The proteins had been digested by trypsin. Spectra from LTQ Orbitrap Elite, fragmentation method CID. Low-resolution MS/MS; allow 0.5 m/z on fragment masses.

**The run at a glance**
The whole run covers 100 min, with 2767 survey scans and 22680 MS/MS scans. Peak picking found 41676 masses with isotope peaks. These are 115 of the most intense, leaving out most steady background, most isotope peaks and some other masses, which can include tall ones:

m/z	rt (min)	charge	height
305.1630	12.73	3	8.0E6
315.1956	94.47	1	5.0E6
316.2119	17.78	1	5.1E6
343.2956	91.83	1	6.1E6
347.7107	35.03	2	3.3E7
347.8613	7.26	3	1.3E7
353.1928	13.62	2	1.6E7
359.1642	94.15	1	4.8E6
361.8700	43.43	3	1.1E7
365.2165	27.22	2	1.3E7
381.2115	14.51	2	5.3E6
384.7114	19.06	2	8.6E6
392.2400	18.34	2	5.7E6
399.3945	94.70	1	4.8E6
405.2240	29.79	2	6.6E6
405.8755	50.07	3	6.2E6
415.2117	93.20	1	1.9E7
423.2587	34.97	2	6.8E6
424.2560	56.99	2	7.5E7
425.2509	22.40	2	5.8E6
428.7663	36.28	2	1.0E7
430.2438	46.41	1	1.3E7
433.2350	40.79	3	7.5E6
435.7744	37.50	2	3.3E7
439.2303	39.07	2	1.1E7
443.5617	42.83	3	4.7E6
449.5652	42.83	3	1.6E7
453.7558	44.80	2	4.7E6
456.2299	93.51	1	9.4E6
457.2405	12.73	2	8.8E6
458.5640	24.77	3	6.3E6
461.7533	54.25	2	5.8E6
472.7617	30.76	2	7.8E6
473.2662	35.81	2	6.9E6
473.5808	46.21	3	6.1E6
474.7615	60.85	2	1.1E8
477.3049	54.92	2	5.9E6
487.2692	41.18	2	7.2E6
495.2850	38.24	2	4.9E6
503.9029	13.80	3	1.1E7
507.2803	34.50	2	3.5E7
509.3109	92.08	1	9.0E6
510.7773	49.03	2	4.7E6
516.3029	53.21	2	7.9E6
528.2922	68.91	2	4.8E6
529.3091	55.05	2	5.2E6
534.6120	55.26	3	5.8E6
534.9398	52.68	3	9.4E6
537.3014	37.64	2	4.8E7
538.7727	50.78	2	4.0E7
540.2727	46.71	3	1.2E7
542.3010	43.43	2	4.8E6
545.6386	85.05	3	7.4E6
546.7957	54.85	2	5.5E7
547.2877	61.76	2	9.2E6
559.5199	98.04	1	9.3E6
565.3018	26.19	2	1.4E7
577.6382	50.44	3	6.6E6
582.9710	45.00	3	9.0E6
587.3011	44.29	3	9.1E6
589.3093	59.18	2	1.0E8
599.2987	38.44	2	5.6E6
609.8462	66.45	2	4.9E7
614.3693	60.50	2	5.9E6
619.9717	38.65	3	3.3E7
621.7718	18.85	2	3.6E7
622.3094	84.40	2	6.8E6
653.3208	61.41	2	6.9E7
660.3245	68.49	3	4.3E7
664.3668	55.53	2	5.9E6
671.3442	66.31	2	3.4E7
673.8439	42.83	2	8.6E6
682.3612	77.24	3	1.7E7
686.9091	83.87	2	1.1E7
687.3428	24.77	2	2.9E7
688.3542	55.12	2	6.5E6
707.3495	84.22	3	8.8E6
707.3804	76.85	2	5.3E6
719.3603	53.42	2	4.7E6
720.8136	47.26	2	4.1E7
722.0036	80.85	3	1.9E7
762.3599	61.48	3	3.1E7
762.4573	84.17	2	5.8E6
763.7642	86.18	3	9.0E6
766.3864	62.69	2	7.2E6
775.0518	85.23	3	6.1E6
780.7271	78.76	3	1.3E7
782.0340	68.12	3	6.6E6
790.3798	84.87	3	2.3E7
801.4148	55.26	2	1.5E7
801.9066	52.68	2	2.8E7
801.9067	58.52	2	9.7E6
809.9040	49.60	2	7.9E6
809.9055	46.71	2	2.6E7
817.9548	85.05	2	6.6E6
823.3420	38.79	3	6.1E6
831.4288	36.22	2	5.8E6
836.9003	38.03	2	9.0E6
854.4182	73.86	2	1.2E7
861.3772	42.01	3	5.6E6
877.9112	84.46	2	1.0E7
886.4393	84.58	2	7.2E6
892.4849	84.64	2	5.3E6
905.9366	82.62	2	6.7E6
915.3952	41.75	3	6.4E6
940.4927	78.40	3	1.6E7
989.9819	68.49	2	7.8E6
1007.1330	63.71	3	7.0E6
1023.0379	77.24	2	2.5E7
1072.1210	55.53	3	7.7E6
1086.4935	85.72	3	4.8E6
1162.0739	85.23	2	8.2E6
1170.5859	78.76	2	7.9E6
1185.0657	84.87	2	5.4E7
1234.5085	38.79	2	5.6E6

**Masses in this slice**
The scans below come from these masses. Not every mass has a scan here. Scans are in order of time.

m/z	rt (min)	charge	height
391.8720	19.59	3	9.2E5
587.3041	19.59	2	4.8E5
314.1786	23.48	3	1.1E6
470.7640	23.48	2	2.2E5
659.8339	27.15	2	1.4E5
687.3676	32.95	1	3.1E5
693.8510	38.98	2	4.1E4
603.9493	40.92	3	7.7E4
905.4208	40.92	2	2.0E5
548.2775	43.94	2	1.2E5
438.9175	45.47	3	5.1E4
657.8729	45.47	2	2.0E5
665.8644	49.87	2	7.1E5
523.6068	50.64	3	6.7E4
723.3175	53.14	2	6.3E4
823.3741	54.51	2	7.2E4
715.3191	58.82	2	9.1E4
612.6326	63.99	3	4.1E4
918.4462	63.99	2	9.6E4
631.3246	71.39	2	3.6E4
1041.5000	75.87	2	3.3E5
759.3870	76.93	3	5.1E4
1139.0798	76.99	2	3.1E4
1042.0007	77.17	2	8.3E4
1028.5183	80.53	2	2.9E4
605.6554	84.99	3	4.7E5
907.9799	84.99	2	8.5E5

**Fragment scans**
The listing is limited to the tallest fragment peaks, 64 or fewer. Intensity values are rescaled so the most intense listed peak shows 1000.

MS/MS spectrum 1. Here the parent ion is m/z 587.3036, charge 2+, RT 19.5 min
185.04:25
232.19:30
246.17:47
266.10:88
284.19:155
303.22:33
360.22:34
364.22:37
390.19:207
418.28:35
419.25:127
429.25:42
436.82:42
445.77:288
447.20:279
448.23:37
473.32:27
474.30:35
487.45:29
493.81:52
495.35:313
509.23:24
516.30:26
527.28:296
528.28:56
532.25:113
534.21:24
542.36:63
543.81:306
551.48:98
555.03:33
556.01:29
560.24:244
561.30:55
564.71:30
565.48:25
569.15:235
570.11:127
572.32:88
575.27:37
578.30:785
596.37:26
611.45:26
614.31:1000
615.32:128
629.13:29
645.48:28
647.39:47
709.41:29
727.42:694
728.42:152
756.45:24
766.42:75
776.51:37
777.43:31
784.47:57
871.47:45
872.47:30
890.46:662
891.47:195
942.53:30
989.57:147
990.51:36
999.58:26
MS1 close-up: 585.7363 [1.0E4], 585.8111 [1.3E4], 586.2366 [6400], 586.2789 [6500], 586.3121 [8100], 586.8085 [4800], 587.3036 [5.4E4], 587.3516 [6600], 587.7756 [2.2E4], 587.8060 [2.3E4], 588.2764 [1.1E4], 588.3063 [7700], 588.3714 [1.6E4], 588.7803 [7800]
Top hit: SPVYISHSAGR, very high
Peak identities: 185.04 (b2) | 232.19 (y2) | 266.10 (b3-H2O) | 284.19 (b3) | 303.22 (y3) | 364.22 (y7++) | 390.19 (y4) | 419.25 (a4) | 429.25 (b4-H2O) | 445.77 (y8++) | 447.20 (b4) | 448.23 (b4 M+1) | 495.35 (y9++) | 509.23 (y5-H2O) | 527.28 (y5) | 528.28 (y5 M+1) | 542.36 (b5-H2O) | 543.81 (y10++) | 560.24 (b5) | 561.30 (b5 M+1) | 578.30 (p-H2O++) | 596.37 (y6-H2O) | 614.31 (y6) | 615.32 (y6 M+1) | 647.39 (b6) | 709.41 (y7-H2O) | 727.42 (y7) | 728.42 (y7 M+1) | 756.45 (a7) | 766.42 (b7-H2O) | 784.47 (b7) | 871.47 (b8) | 890.46 (y8) | 891.47 (y8 M+1) | 942.53 (b9) | 989.57 (y9) | 990.51 (y9 M+1) | 999.58 (b10)

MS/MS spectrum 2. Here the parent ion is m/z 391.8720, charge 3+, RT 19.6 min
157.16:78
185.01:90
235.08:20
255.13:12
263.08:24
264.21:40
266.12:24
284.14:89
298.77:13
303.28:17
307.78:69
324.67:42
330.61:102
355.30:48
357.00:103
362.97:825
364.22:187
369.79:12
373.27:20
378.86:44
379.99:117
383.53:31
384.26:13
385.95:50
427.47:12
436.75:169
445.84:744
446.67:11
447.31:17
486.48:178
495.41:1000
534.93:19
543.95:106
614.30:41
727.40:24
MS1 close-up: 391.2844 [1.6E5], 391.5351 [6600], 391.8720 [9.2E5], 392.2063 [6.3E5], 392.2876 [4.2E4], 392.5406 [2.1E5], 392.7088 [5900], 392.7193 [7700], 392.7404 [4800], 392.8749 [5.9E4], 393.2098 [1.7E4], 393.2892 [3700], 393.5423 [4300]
The same neutral mass as scan 1, at another charge and at about the same time. The peaks in common include that scan's b2, b3, y6, y7, y8++, y9++ and y10++.
Top hit: SPVYISHSAGR, very high
Peak identities: 185.01 (b2) | 264.21 (y5++) | 266.12 (b3-H2O) | 284.14 (b3) | 307.78 (y6++) | 330.61 (y9+++) | 355.30 (y7-H2O++) | 357.00 (y10-H2O+++) | 362.97 (y10+++) | 385.95 (p-H2O+++) | 445.84 (y8++) | 486.48 (y9-H2O++) | 495.41 (y9++) | 543.95 (y10++) | 614.30 (y6) | 727.40 (y7)

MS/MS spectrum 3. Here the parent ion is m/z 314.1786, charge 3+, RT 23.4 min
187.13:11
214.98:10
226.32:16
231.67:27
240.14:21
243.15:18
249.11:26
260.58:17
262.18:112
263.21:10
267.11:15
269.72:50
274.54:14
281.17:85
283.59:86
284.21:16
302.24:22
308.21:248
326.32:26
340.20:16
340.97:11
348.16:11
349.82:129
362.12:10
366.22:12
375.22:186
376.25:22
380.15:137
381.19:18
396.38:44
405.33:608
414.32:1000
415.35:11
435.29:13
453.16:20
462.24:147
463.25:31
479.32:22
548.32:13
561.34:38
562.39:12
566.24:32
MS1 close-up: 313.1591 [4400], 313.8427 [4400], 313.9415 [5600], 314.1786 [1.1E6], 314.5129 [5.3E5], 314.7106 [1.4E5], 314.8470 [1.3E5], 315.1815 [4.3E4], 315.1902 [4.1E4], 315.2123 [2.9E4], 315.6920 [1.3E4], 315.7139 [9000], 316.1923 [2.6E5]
Top hit: IEHVSLSR, very high
Peak identities: 240.14 (b4++) | 262.18 (y2) | 281.17 (y5++) | 283.59 (b5++) | 308.21 (p-H2O+++) | 349.82 (y6++) | 375.22 (y3) | 376.25 (y3 M+1) | 380.15 (b3) | 381.19 (b3 M+1) | 405.33 (y7-H2O++) | 414.32 (y7++) | 462.24 (y4) | 463.25 (y4 M+1) | 479.32 (b4) | 561.34 (y5) | 562.39 (y5 M+1) | 566.24 (b5)

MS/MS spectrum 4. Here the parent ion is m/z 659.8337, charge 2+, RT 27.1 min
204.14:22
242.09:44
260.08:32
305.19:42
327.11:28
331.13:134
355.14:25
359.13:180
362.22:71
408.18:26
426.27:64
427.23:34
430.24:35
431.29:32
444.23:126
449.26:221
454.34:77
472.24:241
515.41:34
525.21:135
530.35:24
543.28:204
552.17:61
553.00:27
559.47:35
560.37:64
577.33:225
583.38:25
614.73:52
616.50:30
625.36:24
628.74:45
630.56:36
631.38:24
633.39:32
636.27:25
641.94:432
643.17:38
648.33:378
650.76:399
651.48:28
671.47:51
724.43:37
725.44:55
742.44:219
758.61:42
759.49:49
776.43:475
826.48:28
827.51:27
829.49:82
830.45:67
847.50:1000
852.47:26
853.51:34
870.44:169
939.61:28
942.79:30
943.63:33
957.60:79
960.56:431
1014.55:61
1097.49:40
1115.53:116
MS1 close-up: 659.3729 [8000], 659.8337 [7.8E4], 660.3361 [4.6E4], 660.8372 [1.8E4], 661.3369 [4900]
Top hit: GSDVIAQAQSGTGK, very high
Peak identities: 204.14 (y2) | 242.09 (b3-H2O) | 260.08 (b3) | 305.19 (y3) | 331.13 (a4) | 359.13 (b4) | 362.22 (y4) | 444.23 (a5) | 449.26 (y5) | 454.34 (b5-H2O) | 472.24 (b5) | 525.21 (b6-H2O) | 530.35 (y11++) | 543.28 (b6) | 560.37 (y6-NH3) | 577.33 (y6) | 648.33 (y7) | 650.76 (p-H2O++) | 671.47 (b7) | 724.43 (b8-H2O) | 725.44 (b8-NH3) | 742.44 (b8) | 776.43 (y8) | 829.49 (y9-H2O) | 847.50 (y9) | 852.47 (b9-H2O) | 853.51 (b9-NH3) | 870.44 (b9) | 957.60 (b10) | 960.56 (y10) | 1014.55 (b11) | 1097.49 (b12-H2O) | 1115.53 (b12)

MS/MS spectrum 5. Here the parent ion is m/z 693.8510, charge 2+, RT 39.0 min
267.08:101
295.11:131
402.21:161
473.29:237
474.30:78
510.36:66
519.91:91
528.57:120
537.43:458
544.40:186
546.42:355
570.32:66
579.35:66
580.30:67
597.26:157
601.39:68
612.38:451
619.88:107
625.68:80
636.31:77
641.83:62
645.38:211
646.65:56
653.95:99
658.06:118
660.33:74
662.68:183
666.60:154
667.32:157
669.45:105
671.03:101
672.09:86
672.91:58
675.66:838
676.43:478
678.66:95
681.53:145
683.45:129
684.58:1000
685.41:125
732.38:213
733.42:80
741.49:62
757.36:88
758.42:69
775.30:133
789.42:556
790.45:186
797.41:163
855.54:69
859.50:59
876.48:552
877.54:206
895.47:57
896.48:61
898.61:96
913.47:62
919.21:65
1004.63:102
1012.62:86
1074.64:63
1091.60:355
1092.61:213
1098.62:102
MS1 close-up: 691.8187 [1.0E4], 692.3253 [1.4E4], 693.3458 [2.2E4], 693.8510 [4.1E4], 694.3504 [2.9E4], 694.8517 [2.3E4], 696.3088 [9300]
Top hit: FFSQSGSTAANLR picked at isotope +1, high
Peak identities: 267.08 (a2) | 295.11 (b2) | 402.21 (y3) | 473.29 (y4) | 474.30 (y4 M+1) | 510.36 (b4) | 537.43 (y11-H2O++) | 544.40 (y5) | 546.42 (y11++) | 579.35 (b5-H2O) | 580.30 (b5-NH3) | 597.26 (b5) | 619.88 (y12++) | 636.31 (b6-H2O) | 645.38 (y6) | 684.58 (p-H2O++) | 732.38 (y7) | 733.42 (y7 M+1) | 741.49 (b7) | 789.42 (y8) | 790.45 (y8 M+1) | 859.50 (y9-NH3) | 876.48 (y9) | 877.54 (y9 M+1) | 895.47 (b9-H2O) | 896.48 (b9-NH3) | 913.47 (b9) | 1004.63 (y10) | 1074.64 (y11-NH3) | 1091.60 (y11) | 1092.61 (y11 M+1) | 1098.62 (b11)

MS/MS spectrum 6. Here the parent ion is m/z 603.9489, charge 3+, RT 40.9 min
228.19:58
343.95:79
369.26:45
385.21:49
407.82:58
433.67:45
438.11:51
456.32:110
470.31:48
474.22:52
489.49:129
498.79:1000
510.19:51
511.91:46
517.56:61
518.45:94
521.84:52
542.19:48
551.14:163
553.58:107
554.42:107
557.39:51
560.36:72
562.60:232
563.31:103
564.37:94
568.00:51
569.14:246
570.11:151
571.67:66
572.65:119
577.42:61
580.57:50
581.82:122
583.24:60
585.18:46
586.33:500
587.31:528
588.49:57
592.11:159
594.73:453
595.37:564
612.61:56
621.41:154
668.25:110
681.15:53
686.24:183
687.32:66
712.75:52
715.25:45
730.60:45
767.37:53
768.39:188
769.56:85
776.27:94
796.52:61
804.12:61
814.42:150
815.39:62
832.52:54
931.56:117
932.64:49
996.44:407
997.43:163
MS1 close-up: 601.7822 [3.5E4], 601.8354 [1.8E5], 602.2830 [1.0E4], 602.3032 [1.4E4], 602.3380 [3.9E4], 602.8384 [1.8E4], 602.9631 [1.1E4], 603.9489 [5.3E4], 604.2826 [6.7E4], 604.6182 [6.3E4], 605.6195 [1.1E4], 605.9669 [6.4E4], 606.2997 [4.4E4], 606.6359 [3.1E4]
Top hit: EEQTVVQPMSQDYGAK, very high
Peak identities: 369.26 (b3-H2O) | 456.32 (b8++) | 470.31 (b4-H2O) | 498.79 (y9++) | 521.84 (b9++) | 562.60 (y10++) | 587.31 (b5) | 588.49 (b5 M+1) | 668.25 (b6-H2O) | 686.24 (b6) | 687.32 (b6 M+1) | 768.39 (y7) | 769.56 (y7 M+1) | 776.27 (y14++) | 814.42 (b7) | 815.39 (b7 M+1) | 996.44 (y9) | 997.43 (y9 M+1)

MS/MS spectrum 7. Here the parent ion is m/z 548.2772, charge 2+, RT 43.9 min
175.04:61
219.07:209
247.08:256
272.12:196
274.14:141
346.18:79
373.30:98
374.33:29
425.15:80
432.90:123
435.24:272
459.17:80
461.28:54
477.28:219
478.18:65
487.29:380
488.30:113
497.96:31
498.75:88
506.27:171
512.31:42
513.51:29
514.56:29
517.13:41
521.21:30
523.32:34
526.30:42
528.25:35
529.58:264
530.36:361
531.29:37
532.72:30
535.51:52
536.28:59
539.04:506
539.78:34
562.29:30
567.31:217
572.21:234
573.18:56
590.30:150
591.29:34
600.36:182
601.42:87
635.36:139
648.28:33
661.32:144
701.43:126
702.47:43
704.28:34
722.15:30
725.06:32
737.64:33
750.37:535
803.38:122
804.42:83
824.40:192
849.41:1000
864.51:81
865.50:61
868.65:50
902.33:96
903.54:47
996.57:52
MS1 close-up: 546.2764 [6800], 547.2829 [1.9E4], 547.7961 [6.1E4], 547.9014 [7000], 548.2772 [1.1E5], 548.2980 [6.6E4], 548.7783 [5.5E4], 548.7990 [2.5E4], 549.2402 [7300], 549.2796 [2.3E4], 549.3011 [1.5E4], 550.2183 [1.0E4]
Top hit: VFVDEAYPR, very high
Peak identities: 175.04 (y1) | 219.07 (a2) | 247.08 (b2) | 272.12 (y2) | 346.18 (b3) | 425.15 (y7++) | 435.24 (y3) | 461.28 (b4) | 498.75 (y8++) | 506.27 (y4) | 539.04 (p-H2O++) | 562.29 (a5) | 572.21 (b5-H2O) | 573.18 (b5-H2O M+1) | 590.30 (b5) | 591.29 (b5 M+1) | 635.36 (y5) | 661.32 (b6) | 750.37 (y6) | 824.40 (b7) | 849.41 (y7) | 996.57 (y8)

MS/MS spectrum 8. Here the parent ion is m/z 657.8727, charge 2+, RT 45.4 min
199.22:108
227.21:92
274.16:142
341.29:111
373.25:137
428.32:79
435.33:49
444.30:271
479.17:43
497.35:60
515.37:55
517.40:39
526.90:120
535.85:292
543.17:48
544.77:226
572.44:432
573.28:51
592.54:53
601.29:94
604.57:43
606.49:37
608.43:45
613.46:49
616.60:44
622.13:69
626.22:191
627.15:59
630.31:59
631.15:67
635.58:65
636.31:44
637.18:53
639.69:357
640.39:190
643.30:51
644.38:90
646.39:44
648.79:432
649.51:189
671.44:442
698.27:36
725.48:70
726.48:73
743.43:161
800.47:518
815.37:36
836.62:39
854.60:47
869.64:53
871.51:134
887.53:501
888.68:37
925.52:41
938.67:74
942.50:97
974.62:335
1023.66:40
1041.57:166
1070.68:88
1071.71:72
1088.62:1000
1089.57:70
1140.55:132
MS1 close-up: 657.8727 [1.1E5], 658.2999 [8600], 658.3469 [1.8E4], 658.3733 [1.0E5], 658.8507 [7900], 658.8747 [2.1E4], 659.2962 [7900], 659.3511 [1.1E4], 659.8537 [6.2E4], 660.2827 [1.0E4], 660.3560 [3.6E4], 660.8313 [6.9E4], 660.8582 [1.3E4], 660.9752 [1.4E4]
Top hit: LINSSEVQAVVR, very high
Peak identities: 199.22 (a2) | 227.21 (b2) | 274.16 (y2) | 341.29 (b3) | 373.25 (y3) | 428.32 (b4) | 444.30 (y4) | 497.35 (b5-H2O) | 515.37 (b5) | 535.85 (y10-H2O++) | 544.77 (y10++) | 572.44 (y5) | 573.28 (y5 M+1) | 601.29 (y11++) | 644.38 (b6) | 648.79 (p-H2O++) | 671.44 (y6) | 725.48 (b7-H2O) | 726.48 (b7-NH3) | 743.43 (b7) | 800.47 (y7) | 871.51 (b8) | 887.53 (y8) | 888.68 (y8 M+1) | 925.52 (b9-NH3) | 942.50 (b9) | 974.62 (y9) | 1023.66 (b10-H2O) | 1041.57 (b10) | 1088.62 (y10) | 1089.57 (y10 M+1) | 1140.55 (b11)

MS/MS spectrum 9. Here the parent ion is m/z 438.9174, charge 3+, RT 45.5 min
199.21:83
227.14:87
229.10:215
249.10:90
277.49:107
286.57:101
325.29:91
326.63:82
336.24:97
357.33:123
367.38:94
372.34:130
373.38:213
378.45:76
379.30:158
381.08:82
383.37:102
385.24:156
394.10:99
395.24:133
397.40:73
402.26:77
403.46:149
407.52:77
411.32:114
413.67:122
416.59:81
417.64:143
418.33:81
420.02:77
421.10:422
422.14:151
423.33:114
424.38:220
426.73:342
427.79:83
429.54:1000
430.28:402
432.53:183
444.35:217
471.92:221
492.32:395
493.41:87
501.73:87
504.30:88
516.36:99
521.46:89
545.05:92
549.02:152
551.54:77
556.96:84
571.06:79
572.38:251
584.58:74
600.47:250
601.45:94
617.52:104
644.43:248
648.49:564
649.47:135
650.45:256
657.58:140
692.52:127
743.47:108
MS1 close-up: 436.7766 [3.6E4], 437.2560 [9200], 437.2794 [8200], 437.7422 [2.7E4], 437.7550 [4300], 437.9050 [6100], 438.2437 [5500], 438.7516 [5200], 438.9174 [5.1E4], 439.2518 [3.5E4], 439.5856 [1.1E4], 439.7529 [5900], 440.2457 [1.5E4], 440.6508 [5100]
The same neutral mass as scan 8, in a different charge state and at about the same time. The peaks in common include scan 8's b2, b6, b7, y3, y5 and y10++.
Top hit: LINSSEVQAVVR, high
Peak identities: 199.21 (a2) | 227.14 (b2) | 336.24 (y6++) | 372.34 (b7++) | 373.38 (y3) | 411.32 (b4-NH3) | 444.35 (y4 or y8++) | 471.92 (b9++) | 521.46 (b10++) | 545.05 (y10++) | 571.06 (b11++) | 572.38 (y5) | 644.43 (b6) | 743.47 (b7)

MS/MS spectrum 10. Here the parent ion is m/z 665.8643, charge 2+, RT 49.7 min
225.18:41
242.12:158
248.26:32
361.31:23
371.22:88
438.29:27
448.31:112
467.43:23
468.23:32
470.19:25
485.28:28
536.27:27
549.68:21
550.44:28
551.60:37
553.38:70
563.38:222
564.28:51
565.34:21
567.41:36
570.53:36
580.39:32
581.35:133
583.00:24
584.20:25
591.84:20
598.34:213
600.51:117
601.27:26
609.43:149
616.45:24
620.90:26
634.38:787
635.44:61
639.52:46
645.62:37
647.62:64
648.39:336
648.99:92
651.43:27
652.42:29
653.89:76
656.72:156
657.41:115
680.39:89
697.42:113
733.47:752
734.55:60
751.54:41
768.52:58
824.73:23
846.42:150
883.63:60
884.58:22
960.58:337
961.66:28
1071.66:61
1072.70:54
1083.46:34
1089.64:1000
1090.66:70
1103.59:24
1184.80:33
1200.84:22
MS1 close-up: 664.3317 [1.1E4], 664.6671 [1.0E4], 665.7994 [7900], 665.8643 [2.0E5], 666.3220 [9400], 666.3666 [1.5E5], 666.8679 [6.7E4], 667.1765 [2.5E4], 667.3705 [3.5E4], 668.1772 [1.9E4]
Top hit: LQENLVAN[+0.9840]SLTK, very high
Peak identities: 225.18 (b2-NH3) | 242.12 (b2) | 248.26 (y2) | 361.31 (y3) | 371.22 (b3) | 448.31 (y4) | 468.23 (b4-NH3) | 485.28 (b4) | 563.38 (y5) | 564.28 (y5 M+1) | 580.39 (b5-H2O) | 581.35 (b5-NH3) | 598.34 (b5) | 600.51 (y11-H2O++) | 609.43 (y11++) | 616.45 (y6-H2O) | 634.38 (y6) | 635.44 (y6 M+1) | 656.72 (p-H2O++) | 680.39 (b6-NH3) | 697.42 (b6) | 733.47 (y7) | 734.55 (y7 M+1) | 768.52 (b7) | 846.42 (y8) | 883.63 (b8) | 884.58 (b8 M+1) | 960.58 (y9) | 961.66 (y9 M+1) | 1071.66 (y10-H2O) | 1083.46 (b10) | 1089.64 (y10) | 1090.66 (y10 M+1)

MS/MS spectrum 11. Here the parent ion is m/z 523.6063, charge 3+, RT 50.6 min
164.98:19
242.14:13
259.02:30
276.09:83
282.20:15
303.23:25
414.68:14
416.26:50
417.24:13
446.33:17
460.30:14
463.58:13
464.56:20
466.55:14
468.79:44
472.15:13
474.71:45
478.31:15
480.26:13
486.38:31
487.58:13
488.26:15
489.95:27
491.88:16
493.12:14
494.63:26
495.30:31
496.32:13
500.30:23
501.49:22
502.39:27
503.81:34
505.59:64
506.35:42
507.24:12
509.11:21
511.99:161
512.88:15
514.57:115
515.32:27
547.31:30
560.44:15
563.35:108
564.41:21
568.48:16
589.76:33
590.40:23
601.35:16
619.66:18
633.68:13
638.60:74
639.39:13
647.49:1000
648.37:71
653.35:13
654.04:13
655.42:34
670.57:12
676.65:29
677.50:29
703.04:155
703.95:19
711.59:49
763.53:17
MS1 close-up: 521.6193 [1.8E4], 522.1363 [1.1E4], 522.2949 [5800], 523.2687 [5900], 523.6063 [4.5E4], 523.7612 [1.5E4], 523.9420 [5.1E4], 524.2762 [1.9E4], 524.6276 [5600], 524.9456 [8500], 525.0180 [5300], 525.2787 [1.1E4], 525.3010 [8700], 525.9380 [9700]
Top hit: FQN[+0.9840]GKTESLFLQR, high
Peak identities: 276.09 (b2) | 303.23 (y2) | 416.26 (y3) | 417.24 (y3 M+1) | 503.81 (b9++) | 563.35 (y4) | 564.41 (y4 M+1) | 589.76 (y10++) | 647.49 (y11++) | 711.59 (y12++)

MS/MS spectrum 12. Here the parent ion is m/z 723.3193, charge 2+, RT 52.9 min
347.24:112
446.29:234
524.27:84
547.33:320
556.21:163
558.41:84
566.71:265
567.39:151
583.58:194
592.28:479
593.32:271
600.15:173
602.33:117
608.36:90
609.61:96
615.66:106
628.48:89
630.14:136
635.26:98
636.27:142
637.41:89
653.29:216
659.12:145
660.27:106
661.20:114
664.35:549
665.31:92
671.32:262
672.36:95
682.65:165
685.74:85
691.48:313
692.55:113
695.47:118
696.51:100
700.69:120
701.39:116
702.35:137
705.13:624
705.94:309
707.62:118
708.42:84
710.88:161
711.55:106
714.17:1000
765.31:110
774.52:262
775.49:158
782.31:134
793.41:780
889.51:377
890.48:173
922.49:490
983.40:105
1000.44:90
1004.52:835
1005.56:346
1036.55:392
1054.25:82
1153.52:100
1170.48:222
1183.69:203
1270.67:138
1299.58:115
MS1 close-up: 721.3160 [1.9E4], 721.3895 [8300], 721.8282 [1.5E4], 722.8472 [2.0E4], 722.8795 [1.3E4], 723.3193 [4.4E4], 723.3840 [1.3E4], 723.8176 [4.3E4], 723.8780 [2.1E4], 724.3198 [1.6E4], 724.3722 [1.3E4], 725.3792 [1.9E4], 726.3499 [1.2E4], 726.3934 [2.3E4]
Top hit: FDFNEEAM[+15.9949]AVEK, very high
Peak identities: 446.29 (y4) | 524.27 (b4) | 592.28 (y10++) | 593.32 (y5) | 635.26 (b5-H2O) | 636.27 (b5-NH3) | 653.29 (b5) | 664.35 (y6) | 665.31 (y6 M+1) | 714.17 (p-H2O++) | 765.31 (b6-NH3) | 782.31 (b6) | 793.41 (y7) | 922.49 (y8) | 983.40 (b8-NH3) | 1000.44 (b8) | 1036.55 (y9) | 1153.52 (b10-NH3) | 1170.48 (b10) | 1183.69 (y10) | 1299.58 (b11)

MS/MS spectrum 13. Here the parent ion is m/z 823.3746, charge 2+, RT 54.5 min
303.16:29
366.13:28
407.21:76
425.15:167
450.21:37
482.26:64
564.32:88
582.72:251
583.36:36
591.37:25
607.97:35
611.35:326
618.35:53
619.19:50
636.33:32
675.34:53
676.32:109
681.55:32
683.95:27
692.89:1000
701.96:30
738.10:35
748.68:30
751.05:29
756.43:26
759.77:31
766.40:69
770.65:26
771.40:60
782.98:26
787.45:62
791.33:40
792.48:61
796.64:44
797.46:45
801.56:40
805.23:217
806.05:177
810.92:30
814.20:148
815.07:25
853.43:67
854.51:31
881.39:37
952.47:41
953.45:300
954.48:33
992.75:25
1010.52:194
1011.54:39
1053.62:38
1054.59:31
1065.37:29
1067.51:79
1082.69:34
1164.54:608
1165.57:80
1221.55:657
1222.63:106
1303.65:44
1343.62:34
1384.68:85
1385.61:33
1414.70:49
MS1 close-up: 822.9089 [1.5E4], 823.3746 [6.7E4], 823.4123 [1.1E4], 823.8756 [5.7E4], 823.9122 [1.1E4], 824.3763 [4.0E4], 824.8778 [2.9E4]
Top hit: NFYGPGGPYENFAGR, very high
Peak identities: 303.16 (y3) | 407.21 (b3-H2O) | 425.15 (b3) | 450.21 (y4) | 482.26 (b4) | 564.32 (y5) | 582.72 (y11++) | 611.35 (y12++) | 618.35 (b6-H2O) | 636.33 (b6) | 676.32 (b7-NH3 or y6-NH3) | 692.89 (y13++) | 766.40 (y14++) | 814.20 (p-H2O++) | 953.45 (y8) | 954.48 (y8 M+1) | 1010.52 (y9) | 1011.54 (y9 M+1) | 1065.37 (b10-NH3) | 1067.51 (y10) | 1164.54 (y11) | 1165.57 (y11 M+1) | 1221.55 (y12) | 1222.63 (y12 M+1) | 1343.62 (b12) | 1384.68 (y13) | 1385.61 (y13 M+1) | 1414.70 (b13)

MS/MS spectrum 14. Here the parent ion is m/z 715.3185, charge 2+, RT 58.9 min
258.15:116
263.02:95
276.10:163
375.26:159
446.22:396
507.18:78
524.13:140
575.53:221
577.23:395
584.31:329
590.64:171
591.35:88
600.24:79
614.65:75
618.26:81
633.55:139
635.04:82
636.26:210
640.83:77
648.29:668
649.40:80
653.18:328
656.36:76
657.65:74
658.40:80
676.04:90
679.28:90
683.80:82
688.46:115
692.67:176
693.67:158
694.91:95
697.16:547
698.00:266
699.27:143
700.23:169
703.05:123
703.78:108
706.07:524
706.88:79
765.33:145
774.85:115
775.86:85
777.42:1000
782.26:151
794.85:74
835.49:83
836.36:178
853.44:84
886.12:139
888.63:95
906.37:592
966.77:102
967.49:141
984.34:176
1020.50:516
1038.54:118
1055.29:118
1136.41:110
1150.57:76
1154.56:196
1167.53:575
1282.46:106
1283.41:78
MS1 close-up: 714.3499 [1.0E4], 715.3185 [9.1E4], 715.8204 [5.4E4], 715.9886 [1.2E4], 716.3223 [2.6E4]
Relative to scan 12, this peptide measures about 16.00 Da lighter. The peaks in common include scan 12's b4, b5, b6 and y4. Shifted by that mass: scan 12's b8 to 984.34, b10 to 1154.56, y5 to 577.23, y6 to 648.29, y7 to 777.42.
Top hit: FDFNEEAMAVEK, very high
Peak identities: 258.15 (y2-H2O) | 263.02 (b2) | 276.10 (y2) | 375.26 (y3) | 446.22 (y4) | 507.18 (b4-NH3) | 524.13 (b4) | 577.23 (y5) | 584.31 (y10++) | 636.26 (b5-NH3) | 648.29 (y6) | 649.40 (y6 M+1) | 653.18 (b5) | 706.07 (p-H2O++) | 765.33 (b6-NH3) | 777.42 (y7) | 782.26 (b6) | 836.36 (b7-NH3) | 853.44 (b7) | 906.37 (y8) | 984.34 (b8) | 1020.50 (y9) | 1055.29 (b9) | 1136.41 (b10-H2O) | 1150.57 (y10-NH3) | 1154.56 (b10) | 1167.53 (y10) | 1282.46 (y11)

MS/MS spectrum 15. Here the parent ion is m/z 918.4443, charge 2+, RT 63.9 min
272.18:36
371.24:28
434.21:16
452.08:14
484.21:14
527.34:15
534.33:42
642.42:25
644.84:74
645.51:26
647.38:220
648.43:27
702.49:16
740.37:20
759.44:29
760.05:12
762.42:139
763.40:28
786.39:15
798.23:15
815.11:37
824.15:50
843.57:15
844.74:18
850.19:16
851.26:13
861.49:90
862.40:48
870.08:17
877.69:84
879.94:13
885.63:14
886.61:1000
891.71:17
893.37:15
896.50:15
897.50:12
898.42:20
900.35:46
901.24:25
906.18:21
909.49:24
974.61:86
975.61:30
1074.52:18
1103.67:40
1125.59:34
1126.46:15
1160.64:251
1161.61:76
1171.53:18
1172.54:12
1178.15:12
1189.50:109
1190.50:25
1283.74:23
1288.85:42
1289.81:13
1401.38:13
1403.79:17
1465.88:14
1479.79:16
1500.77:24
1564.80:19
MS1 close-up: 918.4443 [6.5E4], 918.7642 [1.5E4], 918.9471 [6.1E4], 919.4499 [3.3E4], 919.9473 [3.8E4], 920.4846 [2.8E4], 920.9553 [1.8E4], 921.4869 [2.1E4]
Top hit: [+42.0106]-M[+15.9949]ENDKGELVDLYVPR, very high
Peak identities: 272.18 (y2) | 371.24 (y3) | 534.33 (y4) | 644.84 (y11++) | 647.38 (y5) | 648.43 (y5 M+1) | 759.44 (y13++) | 762.42 (y6) | 763.40 (y6 M+1) | 815.11 (y14-H2O++) | 824.15 (y14++) | 861.49 (y7) | 909.49 (p-H2O++) | 974.61 (y8) | 975.61 (y8 M+1) | 1074.52 (b9) | 1103.67 (y9) | 1160.64 (y10) | 1189.50 (b10) | 1190.50 (b10 M+1) | 1288.85 (y11) | 1289.81 (y11 M+1) | 1500.77 (y13-NH3)

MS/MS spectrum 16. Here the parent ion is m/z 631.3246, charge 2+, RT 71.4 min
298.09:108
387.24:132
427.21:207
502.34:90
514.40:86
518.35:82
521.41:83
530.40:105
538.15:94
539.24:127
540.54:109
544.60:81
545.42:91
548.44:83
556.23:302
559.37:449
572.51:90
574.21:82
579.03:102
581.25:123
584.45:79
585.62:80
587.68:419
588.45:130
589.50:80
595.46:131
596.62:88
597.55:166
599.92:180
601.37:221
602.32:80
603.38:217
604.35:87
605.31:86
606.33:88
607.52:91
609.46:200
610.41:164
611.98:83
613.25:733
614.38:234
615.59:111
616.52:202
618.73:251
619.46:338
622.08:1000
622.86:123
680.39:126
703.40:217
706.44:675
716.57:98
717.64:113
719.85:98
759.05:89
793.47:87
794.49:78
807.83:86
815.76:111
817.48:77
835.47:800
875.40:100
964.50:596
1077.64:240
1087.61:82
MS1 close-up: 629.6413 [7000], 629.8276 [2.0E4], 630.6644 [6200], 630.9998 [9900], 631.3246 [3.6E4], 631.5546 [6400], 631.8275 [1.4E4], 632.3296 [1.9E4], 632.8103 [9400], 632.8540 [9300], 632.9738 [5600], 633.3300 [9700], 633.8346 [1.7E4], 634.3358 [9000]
Top hit: SPLEEFGDVLR, very high
Peak identities: 298.09 (b3) | 387.24 (y3) | 427.21 (b4) | 502.34 (y4) | 556.23 (b5) | 559.37 (y5) | 587.68 (y10++) | 622.08 (p-H2O++) | 703.40 (b6) | 706.44 (y6) | 817.48 (y7-H2O) | 835.47 (y7) | 875.40 (b8) | 964.50 (y8) | 1077.64 (y9) | 1087.61 (b10)

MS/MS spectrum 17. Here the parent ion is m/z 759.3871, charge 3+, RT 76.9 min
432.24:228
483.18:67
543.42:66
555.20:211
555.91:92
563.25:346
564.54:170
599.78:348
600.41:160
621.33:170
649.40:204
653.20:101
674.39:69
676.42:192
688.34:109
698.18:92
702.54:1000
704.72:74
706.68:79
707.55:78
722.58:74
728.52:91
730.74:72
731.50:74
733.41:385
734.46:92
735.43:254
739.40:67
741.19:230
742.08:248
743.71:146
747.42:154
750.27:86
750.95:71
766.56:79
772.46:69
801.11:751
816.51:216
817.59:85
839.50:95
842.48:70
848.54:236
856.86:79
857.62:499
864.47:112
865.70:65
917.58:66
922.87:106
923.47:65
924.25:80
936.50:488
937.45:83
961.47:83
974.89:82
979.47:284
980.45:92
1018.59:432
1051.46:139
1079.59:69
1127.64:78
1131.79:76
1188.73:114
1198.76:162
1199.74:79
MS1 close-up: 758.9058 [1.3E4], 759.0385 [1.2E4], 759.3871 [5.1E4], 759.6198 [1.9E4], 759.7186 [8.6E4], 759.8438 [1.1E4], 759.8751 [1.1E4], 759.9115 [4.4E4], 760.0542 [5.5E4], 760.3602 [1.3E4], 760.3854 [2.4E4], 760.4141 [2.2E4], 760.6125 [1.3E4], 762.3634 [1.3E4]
Top hit: IPSAVGYQPTLAVDMGLMQER, very high
Peak identities: 432.24 (y3) | 563.25 (y4) | 564.54 (b11++) | 599.78 (b12++) | 649.40 (b13++) | 676.42 (y5) | 688.34 (b7) | 733.41 (y6) | 734.46 (y6 M+1) | 772.46 (b15++) | 801.11 (b16++) | 816.51 (b8) | 817.59 (b8 M+1) | 848.54 (b17-H2O++) | 857.62 (b17++) | 864.47 (y7) | 922.87 (b18++) | 961.47 (y8-H2O) | 979.47 (y8) | 980.45 (y8 M+1) | 1051.46 (b20++) | 1127.64 (b11) | 1198.76 (b12) | 1199.74 (b12 M+1)

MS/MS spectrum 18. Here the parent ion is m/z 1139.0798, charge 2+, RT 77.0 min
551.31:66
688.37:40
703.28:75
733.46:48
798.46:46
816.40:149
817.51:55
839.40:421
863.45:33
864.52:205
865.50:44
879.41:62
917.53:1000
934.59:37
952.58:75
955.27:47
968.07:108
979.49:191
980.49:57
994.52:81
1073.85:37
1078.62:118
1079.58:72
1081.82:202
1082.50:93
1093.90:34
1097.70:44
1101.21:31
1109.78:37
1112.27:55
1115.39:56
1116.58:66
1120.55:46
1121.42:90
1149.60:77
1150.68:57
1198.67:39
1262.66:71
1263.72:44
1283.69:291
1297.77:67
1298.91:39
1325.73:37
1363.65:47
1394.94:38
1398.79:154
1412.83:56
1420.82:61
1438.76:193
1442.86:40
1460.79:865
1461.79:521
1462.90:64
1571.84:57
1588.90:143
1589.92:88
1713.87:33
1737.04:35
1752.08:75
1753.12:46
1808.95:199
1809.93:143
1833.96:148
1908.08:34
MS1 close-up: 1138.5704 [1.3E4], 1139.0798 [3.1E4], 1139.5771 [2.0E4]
Top hit: IPSAVGYQPTLAVDMGLMQER picked at isotope +1, very high
Peak identities: 688.37 (b7) | 733.46 (y6) | 798.46 (b8-H2O) | 816.40 (b8) | 817.51 (b8 M+1) | 864.52 (y7) | 865.50 (y7 M+1) | 979.49 (y8) | 980.49 (y8 M+1) | 1078.62 (y9) | 1079.58 (y9 M+1) | 1082.50 (y20++) | 1109.78 (b11-H2O) | 1149.60 (y10) | 1150.68 (y10 M+1) | 1198.67 (b12) | 1262.66 (y11) | 1263.72 (y11 M+1) | 1297.77 (b13) | 1298.91 (b13 M+1) | 1363.65 (y12) | 1394.94 (b14-H2O) | 1412.83 (b14) | 1442.86 (y13-H2O) | 1460.79 (y13) | 1461.79 (y13 M+1) | 1571.84 (y14-NH3) | 1588.90 (y14) | 1589.92 (y14 M+1) | 1713.87 (b17) | 1808.95 (y16) | 1809.93 (y16 M+1) | 1908.08 (y17)

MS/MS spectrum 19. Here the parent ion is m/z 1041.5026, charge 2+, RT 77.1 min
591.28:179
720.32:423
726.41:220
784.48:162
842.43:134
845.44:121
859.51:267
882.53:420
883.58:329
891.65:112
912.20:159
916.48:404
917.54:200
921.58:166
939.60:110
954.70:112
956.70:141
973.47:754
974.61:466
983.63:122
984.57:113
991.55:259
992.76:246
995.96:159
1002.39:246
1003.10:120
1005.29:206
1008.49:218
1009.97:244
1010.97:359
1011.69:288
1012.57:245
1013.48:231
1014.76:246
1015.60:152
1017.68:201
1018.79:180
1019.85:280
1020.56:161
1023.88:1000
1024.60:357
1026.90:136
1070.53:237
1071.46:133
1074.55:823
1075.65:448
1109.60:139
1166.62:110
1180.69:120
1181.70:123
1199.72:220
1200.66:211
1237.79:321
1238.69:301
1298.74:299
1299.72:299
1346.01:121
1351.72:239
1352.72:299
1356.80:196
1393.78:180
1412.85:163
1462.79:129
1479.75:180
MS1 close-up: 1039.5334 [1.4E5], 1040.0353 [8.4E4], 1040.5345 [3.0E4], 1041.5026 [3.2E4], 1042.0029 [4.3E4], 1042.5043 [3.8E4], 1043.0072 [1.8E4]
Top hit: DTGAYYIVESTGVFTTTEK, moderate
Peak identities: 726.41 (y6) | 784.48 (b7) | 882.53 (y8) | 983.63 (y9) | 1070.53 (y10) | 1071.46 (y10 M+1) | 1181.70 (y11-H2O) | 1199.72 (y11) | 1298.74 (y12) | 1299.72 (y12 M+1) | 1356.80 (b13) | 1393.78 (y13-H2O)

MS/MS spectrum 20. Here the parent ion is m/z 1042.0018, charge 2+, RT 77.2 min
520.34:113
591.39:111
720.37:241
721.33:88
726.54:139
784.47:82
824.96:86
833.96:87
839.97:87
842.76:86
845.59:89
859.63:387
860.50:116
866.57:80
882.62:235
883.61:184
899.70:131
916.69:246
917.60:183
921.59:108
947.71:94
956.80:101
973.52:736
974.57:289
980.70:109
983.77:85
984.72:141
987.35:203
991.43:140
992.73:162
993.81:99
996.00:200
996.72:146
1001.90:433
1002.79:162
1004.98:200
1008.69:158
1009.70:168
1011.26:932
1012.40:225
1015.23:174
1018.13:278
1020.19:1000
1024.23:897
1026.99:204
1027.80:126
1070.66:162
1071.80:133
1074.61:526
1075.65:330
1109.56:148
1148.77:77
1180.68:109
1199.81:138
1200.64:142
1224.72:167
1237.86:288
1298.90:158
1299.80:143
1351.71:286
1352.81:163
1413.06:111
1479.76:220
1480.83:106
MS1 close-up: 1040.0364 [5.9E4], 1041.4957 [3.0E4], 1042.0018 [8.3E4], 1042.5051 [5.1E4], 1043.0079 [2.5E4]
Top hit: DTGAYYIVESTGVFTTTEK picked at isotope +1, moderate
Peak identities: 726.54 (y6) | 784.47 (b7) | 866.57 (b8-NH3) | 882.62 (y8) | 983.77 (y9) | 1070.66 (y10) | 1071.80 (y10 M+1) | 1199.81 (y11) | 1200.64 (b11) | 1298.90 (y12) | 1299.80 (y12 M+1)

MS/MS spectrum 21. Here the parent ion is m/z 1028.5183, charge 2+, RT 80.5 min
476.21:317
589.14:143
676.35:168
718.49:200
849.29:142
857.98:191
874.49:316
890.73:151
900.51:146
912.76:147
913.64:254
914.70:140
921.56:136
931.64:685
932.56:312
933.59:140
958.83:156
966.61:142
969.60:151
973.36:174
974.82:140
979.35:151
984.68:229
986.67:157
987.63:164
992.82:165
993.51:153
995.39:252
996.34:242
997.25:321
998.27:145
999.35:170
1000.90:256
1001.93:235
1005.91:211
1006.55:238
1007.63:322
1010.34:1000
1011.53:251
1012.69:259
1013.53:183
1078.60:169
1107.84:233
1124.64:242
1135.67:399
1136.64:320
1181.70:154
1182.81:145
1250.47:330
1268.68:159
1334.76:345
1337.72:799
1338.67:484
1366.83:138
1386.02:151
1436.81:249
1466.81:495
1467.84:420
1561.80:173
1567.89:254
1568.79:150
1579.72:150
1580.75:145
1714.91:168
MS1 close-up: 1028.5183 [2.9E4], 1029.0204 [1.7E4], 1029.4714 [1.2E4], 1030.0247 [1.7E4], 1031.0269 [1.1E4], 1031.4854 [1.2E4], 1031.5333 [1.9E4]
Top hit: NLIFMVSDGM[+15.9949]GPTSLSLTR picked at isotope +1, very high
Peak identities: 476.21 (y4) | 676.35 (y6) | 718.49 (b6) | 857.98 (y16++) | 874.49 (y8) | 913.64 (y9-H2O) | 931.64 (y9) | 932.56 (y9 M+1) | 1078.60 (y10) | 1124.64 (b10) | 1135.67 (y11) | 1136.64 (y11 M+1) | 1181.70 (b11) | 1182.81 (b11 M+1) | 1337.72 (y13) | 1338.67 (y13 M+1) | 1436.81 (y14) | 1466.81 (b14) | 1467.84 (b14 M+1) | 1561.80 (b15-H2O) | 1567.89 (y15) | 1568.79 (y15 M+1) | 1579.72 (b15) | 1580.75 (b15 M+1) | 1714.91 (y16)

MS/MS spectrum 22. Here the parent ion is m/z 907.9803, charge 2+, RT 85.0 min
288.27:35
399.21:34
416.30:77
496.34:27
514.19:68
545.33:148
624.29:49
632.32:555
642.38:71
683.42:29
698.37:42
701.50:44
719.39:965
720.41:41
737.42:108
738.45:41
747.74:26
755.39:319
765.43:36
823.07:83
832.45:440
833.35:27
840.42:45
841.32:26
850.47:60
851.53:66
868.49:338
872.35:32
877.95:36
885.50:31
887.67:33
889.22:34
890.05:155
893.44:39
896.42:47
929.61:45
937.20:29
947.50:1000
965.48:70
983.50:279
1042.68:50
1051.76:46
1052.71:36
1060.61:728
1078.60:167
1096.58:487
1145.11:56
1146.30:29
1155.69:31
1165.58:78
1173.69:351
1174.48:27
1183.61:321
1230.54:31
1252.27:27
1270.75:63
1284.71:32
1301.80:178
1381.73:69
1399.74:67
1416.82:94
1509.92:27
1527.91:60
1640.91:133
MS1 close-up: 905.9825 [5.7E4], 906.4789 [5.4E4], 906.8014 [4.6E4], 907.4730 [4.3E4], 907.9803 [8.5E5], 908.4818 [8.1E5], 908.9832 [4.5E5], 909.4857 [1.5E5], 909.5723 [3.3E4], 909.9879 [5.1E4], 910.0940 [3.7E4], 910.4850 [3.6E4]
Top hit: GIDLDQLLDLSSEQLR, very high
Peak identities: 288.27 (y2) | 416.30 (y3) | 496.34 (b5-H2O) | 514.19 (b5) | 545.33 (y4) | 624.29 (b6-H2O) | 632.32 (y5) | 642.38 (b6) | 719.39 (y6) | 720.41 (y6 M+1) | 737.42 (b7-H2O) | 755.39 (b7) | 765.43 (y13++) | 823.07 (y14++) | 832.45 (y7) | 833.35 (y7 M+1) | 850.47 (b8-H2O) | 851.53 (b8-NH3) | 868.49 (b8) | 929.61 (y8-H2O) | 947.50 (y8) | 965.48 (b9-H2O) | 983.50 (b9) | 1042.68 (y9-H2O) | 1060.61 (y9) | 1078.60 (b10-H2O) | 1096.58 (b10) | 1165.58 (b11-H2O) | 1173.69 (y10) | 1183.61 (b11) | 1270.75 (b12) | 1284.71 (y11-NH3) | 1301.80 (y11) | 1381.73 (b13-H2O) | 1416.82 (y12) | 1527.91 (b14) | 1640.91 (b15)

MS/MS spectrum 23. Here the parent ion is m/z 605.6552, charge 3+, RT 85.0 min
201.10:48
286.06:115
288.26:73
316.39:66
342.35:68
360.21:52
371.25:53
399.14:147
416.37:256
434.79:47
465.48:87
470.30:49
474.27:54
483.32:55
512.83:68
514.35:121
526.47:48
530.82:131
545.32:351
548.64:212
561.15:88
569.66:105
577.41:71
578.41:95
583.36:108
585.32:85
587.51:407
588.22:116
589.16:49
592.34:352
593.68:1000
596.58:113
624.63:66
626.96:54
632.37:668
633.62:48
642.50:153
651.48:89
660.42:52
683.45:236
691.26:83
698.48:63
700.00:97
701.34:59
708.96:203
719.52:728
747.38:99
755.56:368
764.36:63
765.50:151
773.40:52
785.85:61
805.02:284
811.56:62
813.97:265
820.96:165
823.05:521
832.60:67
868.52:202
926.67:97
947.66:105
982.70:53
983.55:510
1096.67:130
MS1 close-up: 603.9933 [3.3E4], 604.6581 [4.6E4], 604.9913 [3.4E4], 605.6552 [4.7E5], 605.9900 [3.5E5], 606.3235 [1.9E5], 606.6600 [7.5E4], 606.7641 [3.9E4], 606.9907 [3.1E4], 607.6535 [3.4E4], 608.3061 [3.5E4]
Same neutral mass as scan 22, at another charge and at about the same time. Recurring here: scan 22's y3, y4, y5, y6, y7, y8, y13++ and y14++.
Top hit: GIDLDQLLDLSSEQLR, very high
Peak identities: 286.06 (b3) | 288.26 (y2) | 360.21 (y6++) | 371.25 (a4) | 399.14 (b4) | 416.37 (y3) | 434.79 (b8++) | 465.48 (y8-H2O++) | 474.27 (y8++) | 483.32 (b9-H2O++) | 514.35 (b5) | 530.82 (y9++) | 545.32 (y4) | 578.41 (y10-H2O++) | 583.36 (b11-H2O++) | 587.51 (y10++) | 592.34 (b11++) | 626.96 (b12-H2O++) | 632.37 (y5) | 642.50 (b6 or y11-H2O++) | 651.48 (y11++) | 701.34 (y6-H2O) | 708.96 (y12++) | 719.52 (y6) | 755.56 (b14-H2O++ or b7) | 764.36 (b14++) | 765.50 (y13++) | 813.97 (y14-H2O++) | 820.96 (b15++) | 823.05 (y14++) | 832.60 (y7) | 868.52 (b8) | 947.66 (y8) | 983.55 (b9) | 1096.67 (b10)

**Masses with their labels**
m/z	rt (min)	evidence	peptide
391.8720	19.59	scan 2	SPVYISHSAGR
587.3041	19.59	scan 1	SPVYISHSAGR
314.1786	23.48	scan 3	IEHVSLSR
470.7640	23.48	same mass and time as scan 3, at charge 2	IEHVSLSR
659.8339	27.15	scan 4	GSDVIAQAQSGTGK
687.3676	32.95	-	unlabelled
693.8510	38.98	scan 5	FFSQSGSTAANLR picked at isotope +1
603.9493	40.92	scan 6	EEQTVVQPMSQDYGAK
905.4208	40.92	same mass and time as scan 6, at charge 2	EEQTVVQPMSQDYGAK
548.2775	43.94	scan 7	VFVDEAYPR
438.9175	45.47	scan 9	LINSSEVQAVVR
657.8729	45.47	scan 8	LINSSEVQAVVR
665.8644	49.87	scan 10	LQENLVAN[+0.9840]SLTK
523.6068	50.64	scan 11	FQN[+0.9840]GKTESLFLQR
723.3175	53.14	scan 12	FDFNEEAM[+15.9949]AVEK
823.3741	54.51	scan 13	NFYGPGGPYENFAGR
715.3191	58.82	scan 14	FDFNEEAMAVEK
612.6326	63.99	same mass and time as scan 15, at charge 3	[+42.0106]-M[+15.9949]ENDKGELVDLYVPR
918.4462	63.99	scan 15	[+42.0106]-M[+15.9949]ENDKGELVDLYVPR
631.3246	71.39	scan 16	SPLEEFGDVLR
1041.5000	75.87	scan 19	DTGAYYIVESTGVFTTTEK (uncertain)
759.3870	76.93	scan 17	IPSAVGYQPTLAVDMGLMQER
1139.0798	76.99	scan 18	IPSAVGYQPTLAVDMGLMQER picked at isotope +1
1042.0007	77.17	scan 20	DTGAYYIVESTGVFTTTEK picked at isotope +1 (uncertain)
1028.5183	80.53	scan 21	NLIFMVSDGM[+15.9949]GPTSLSLTR picked at isotope +1
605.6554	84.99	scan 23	GIDLDQLLDLSSEQLR
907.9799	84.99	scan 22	GIDLDQLLDLSSEQLR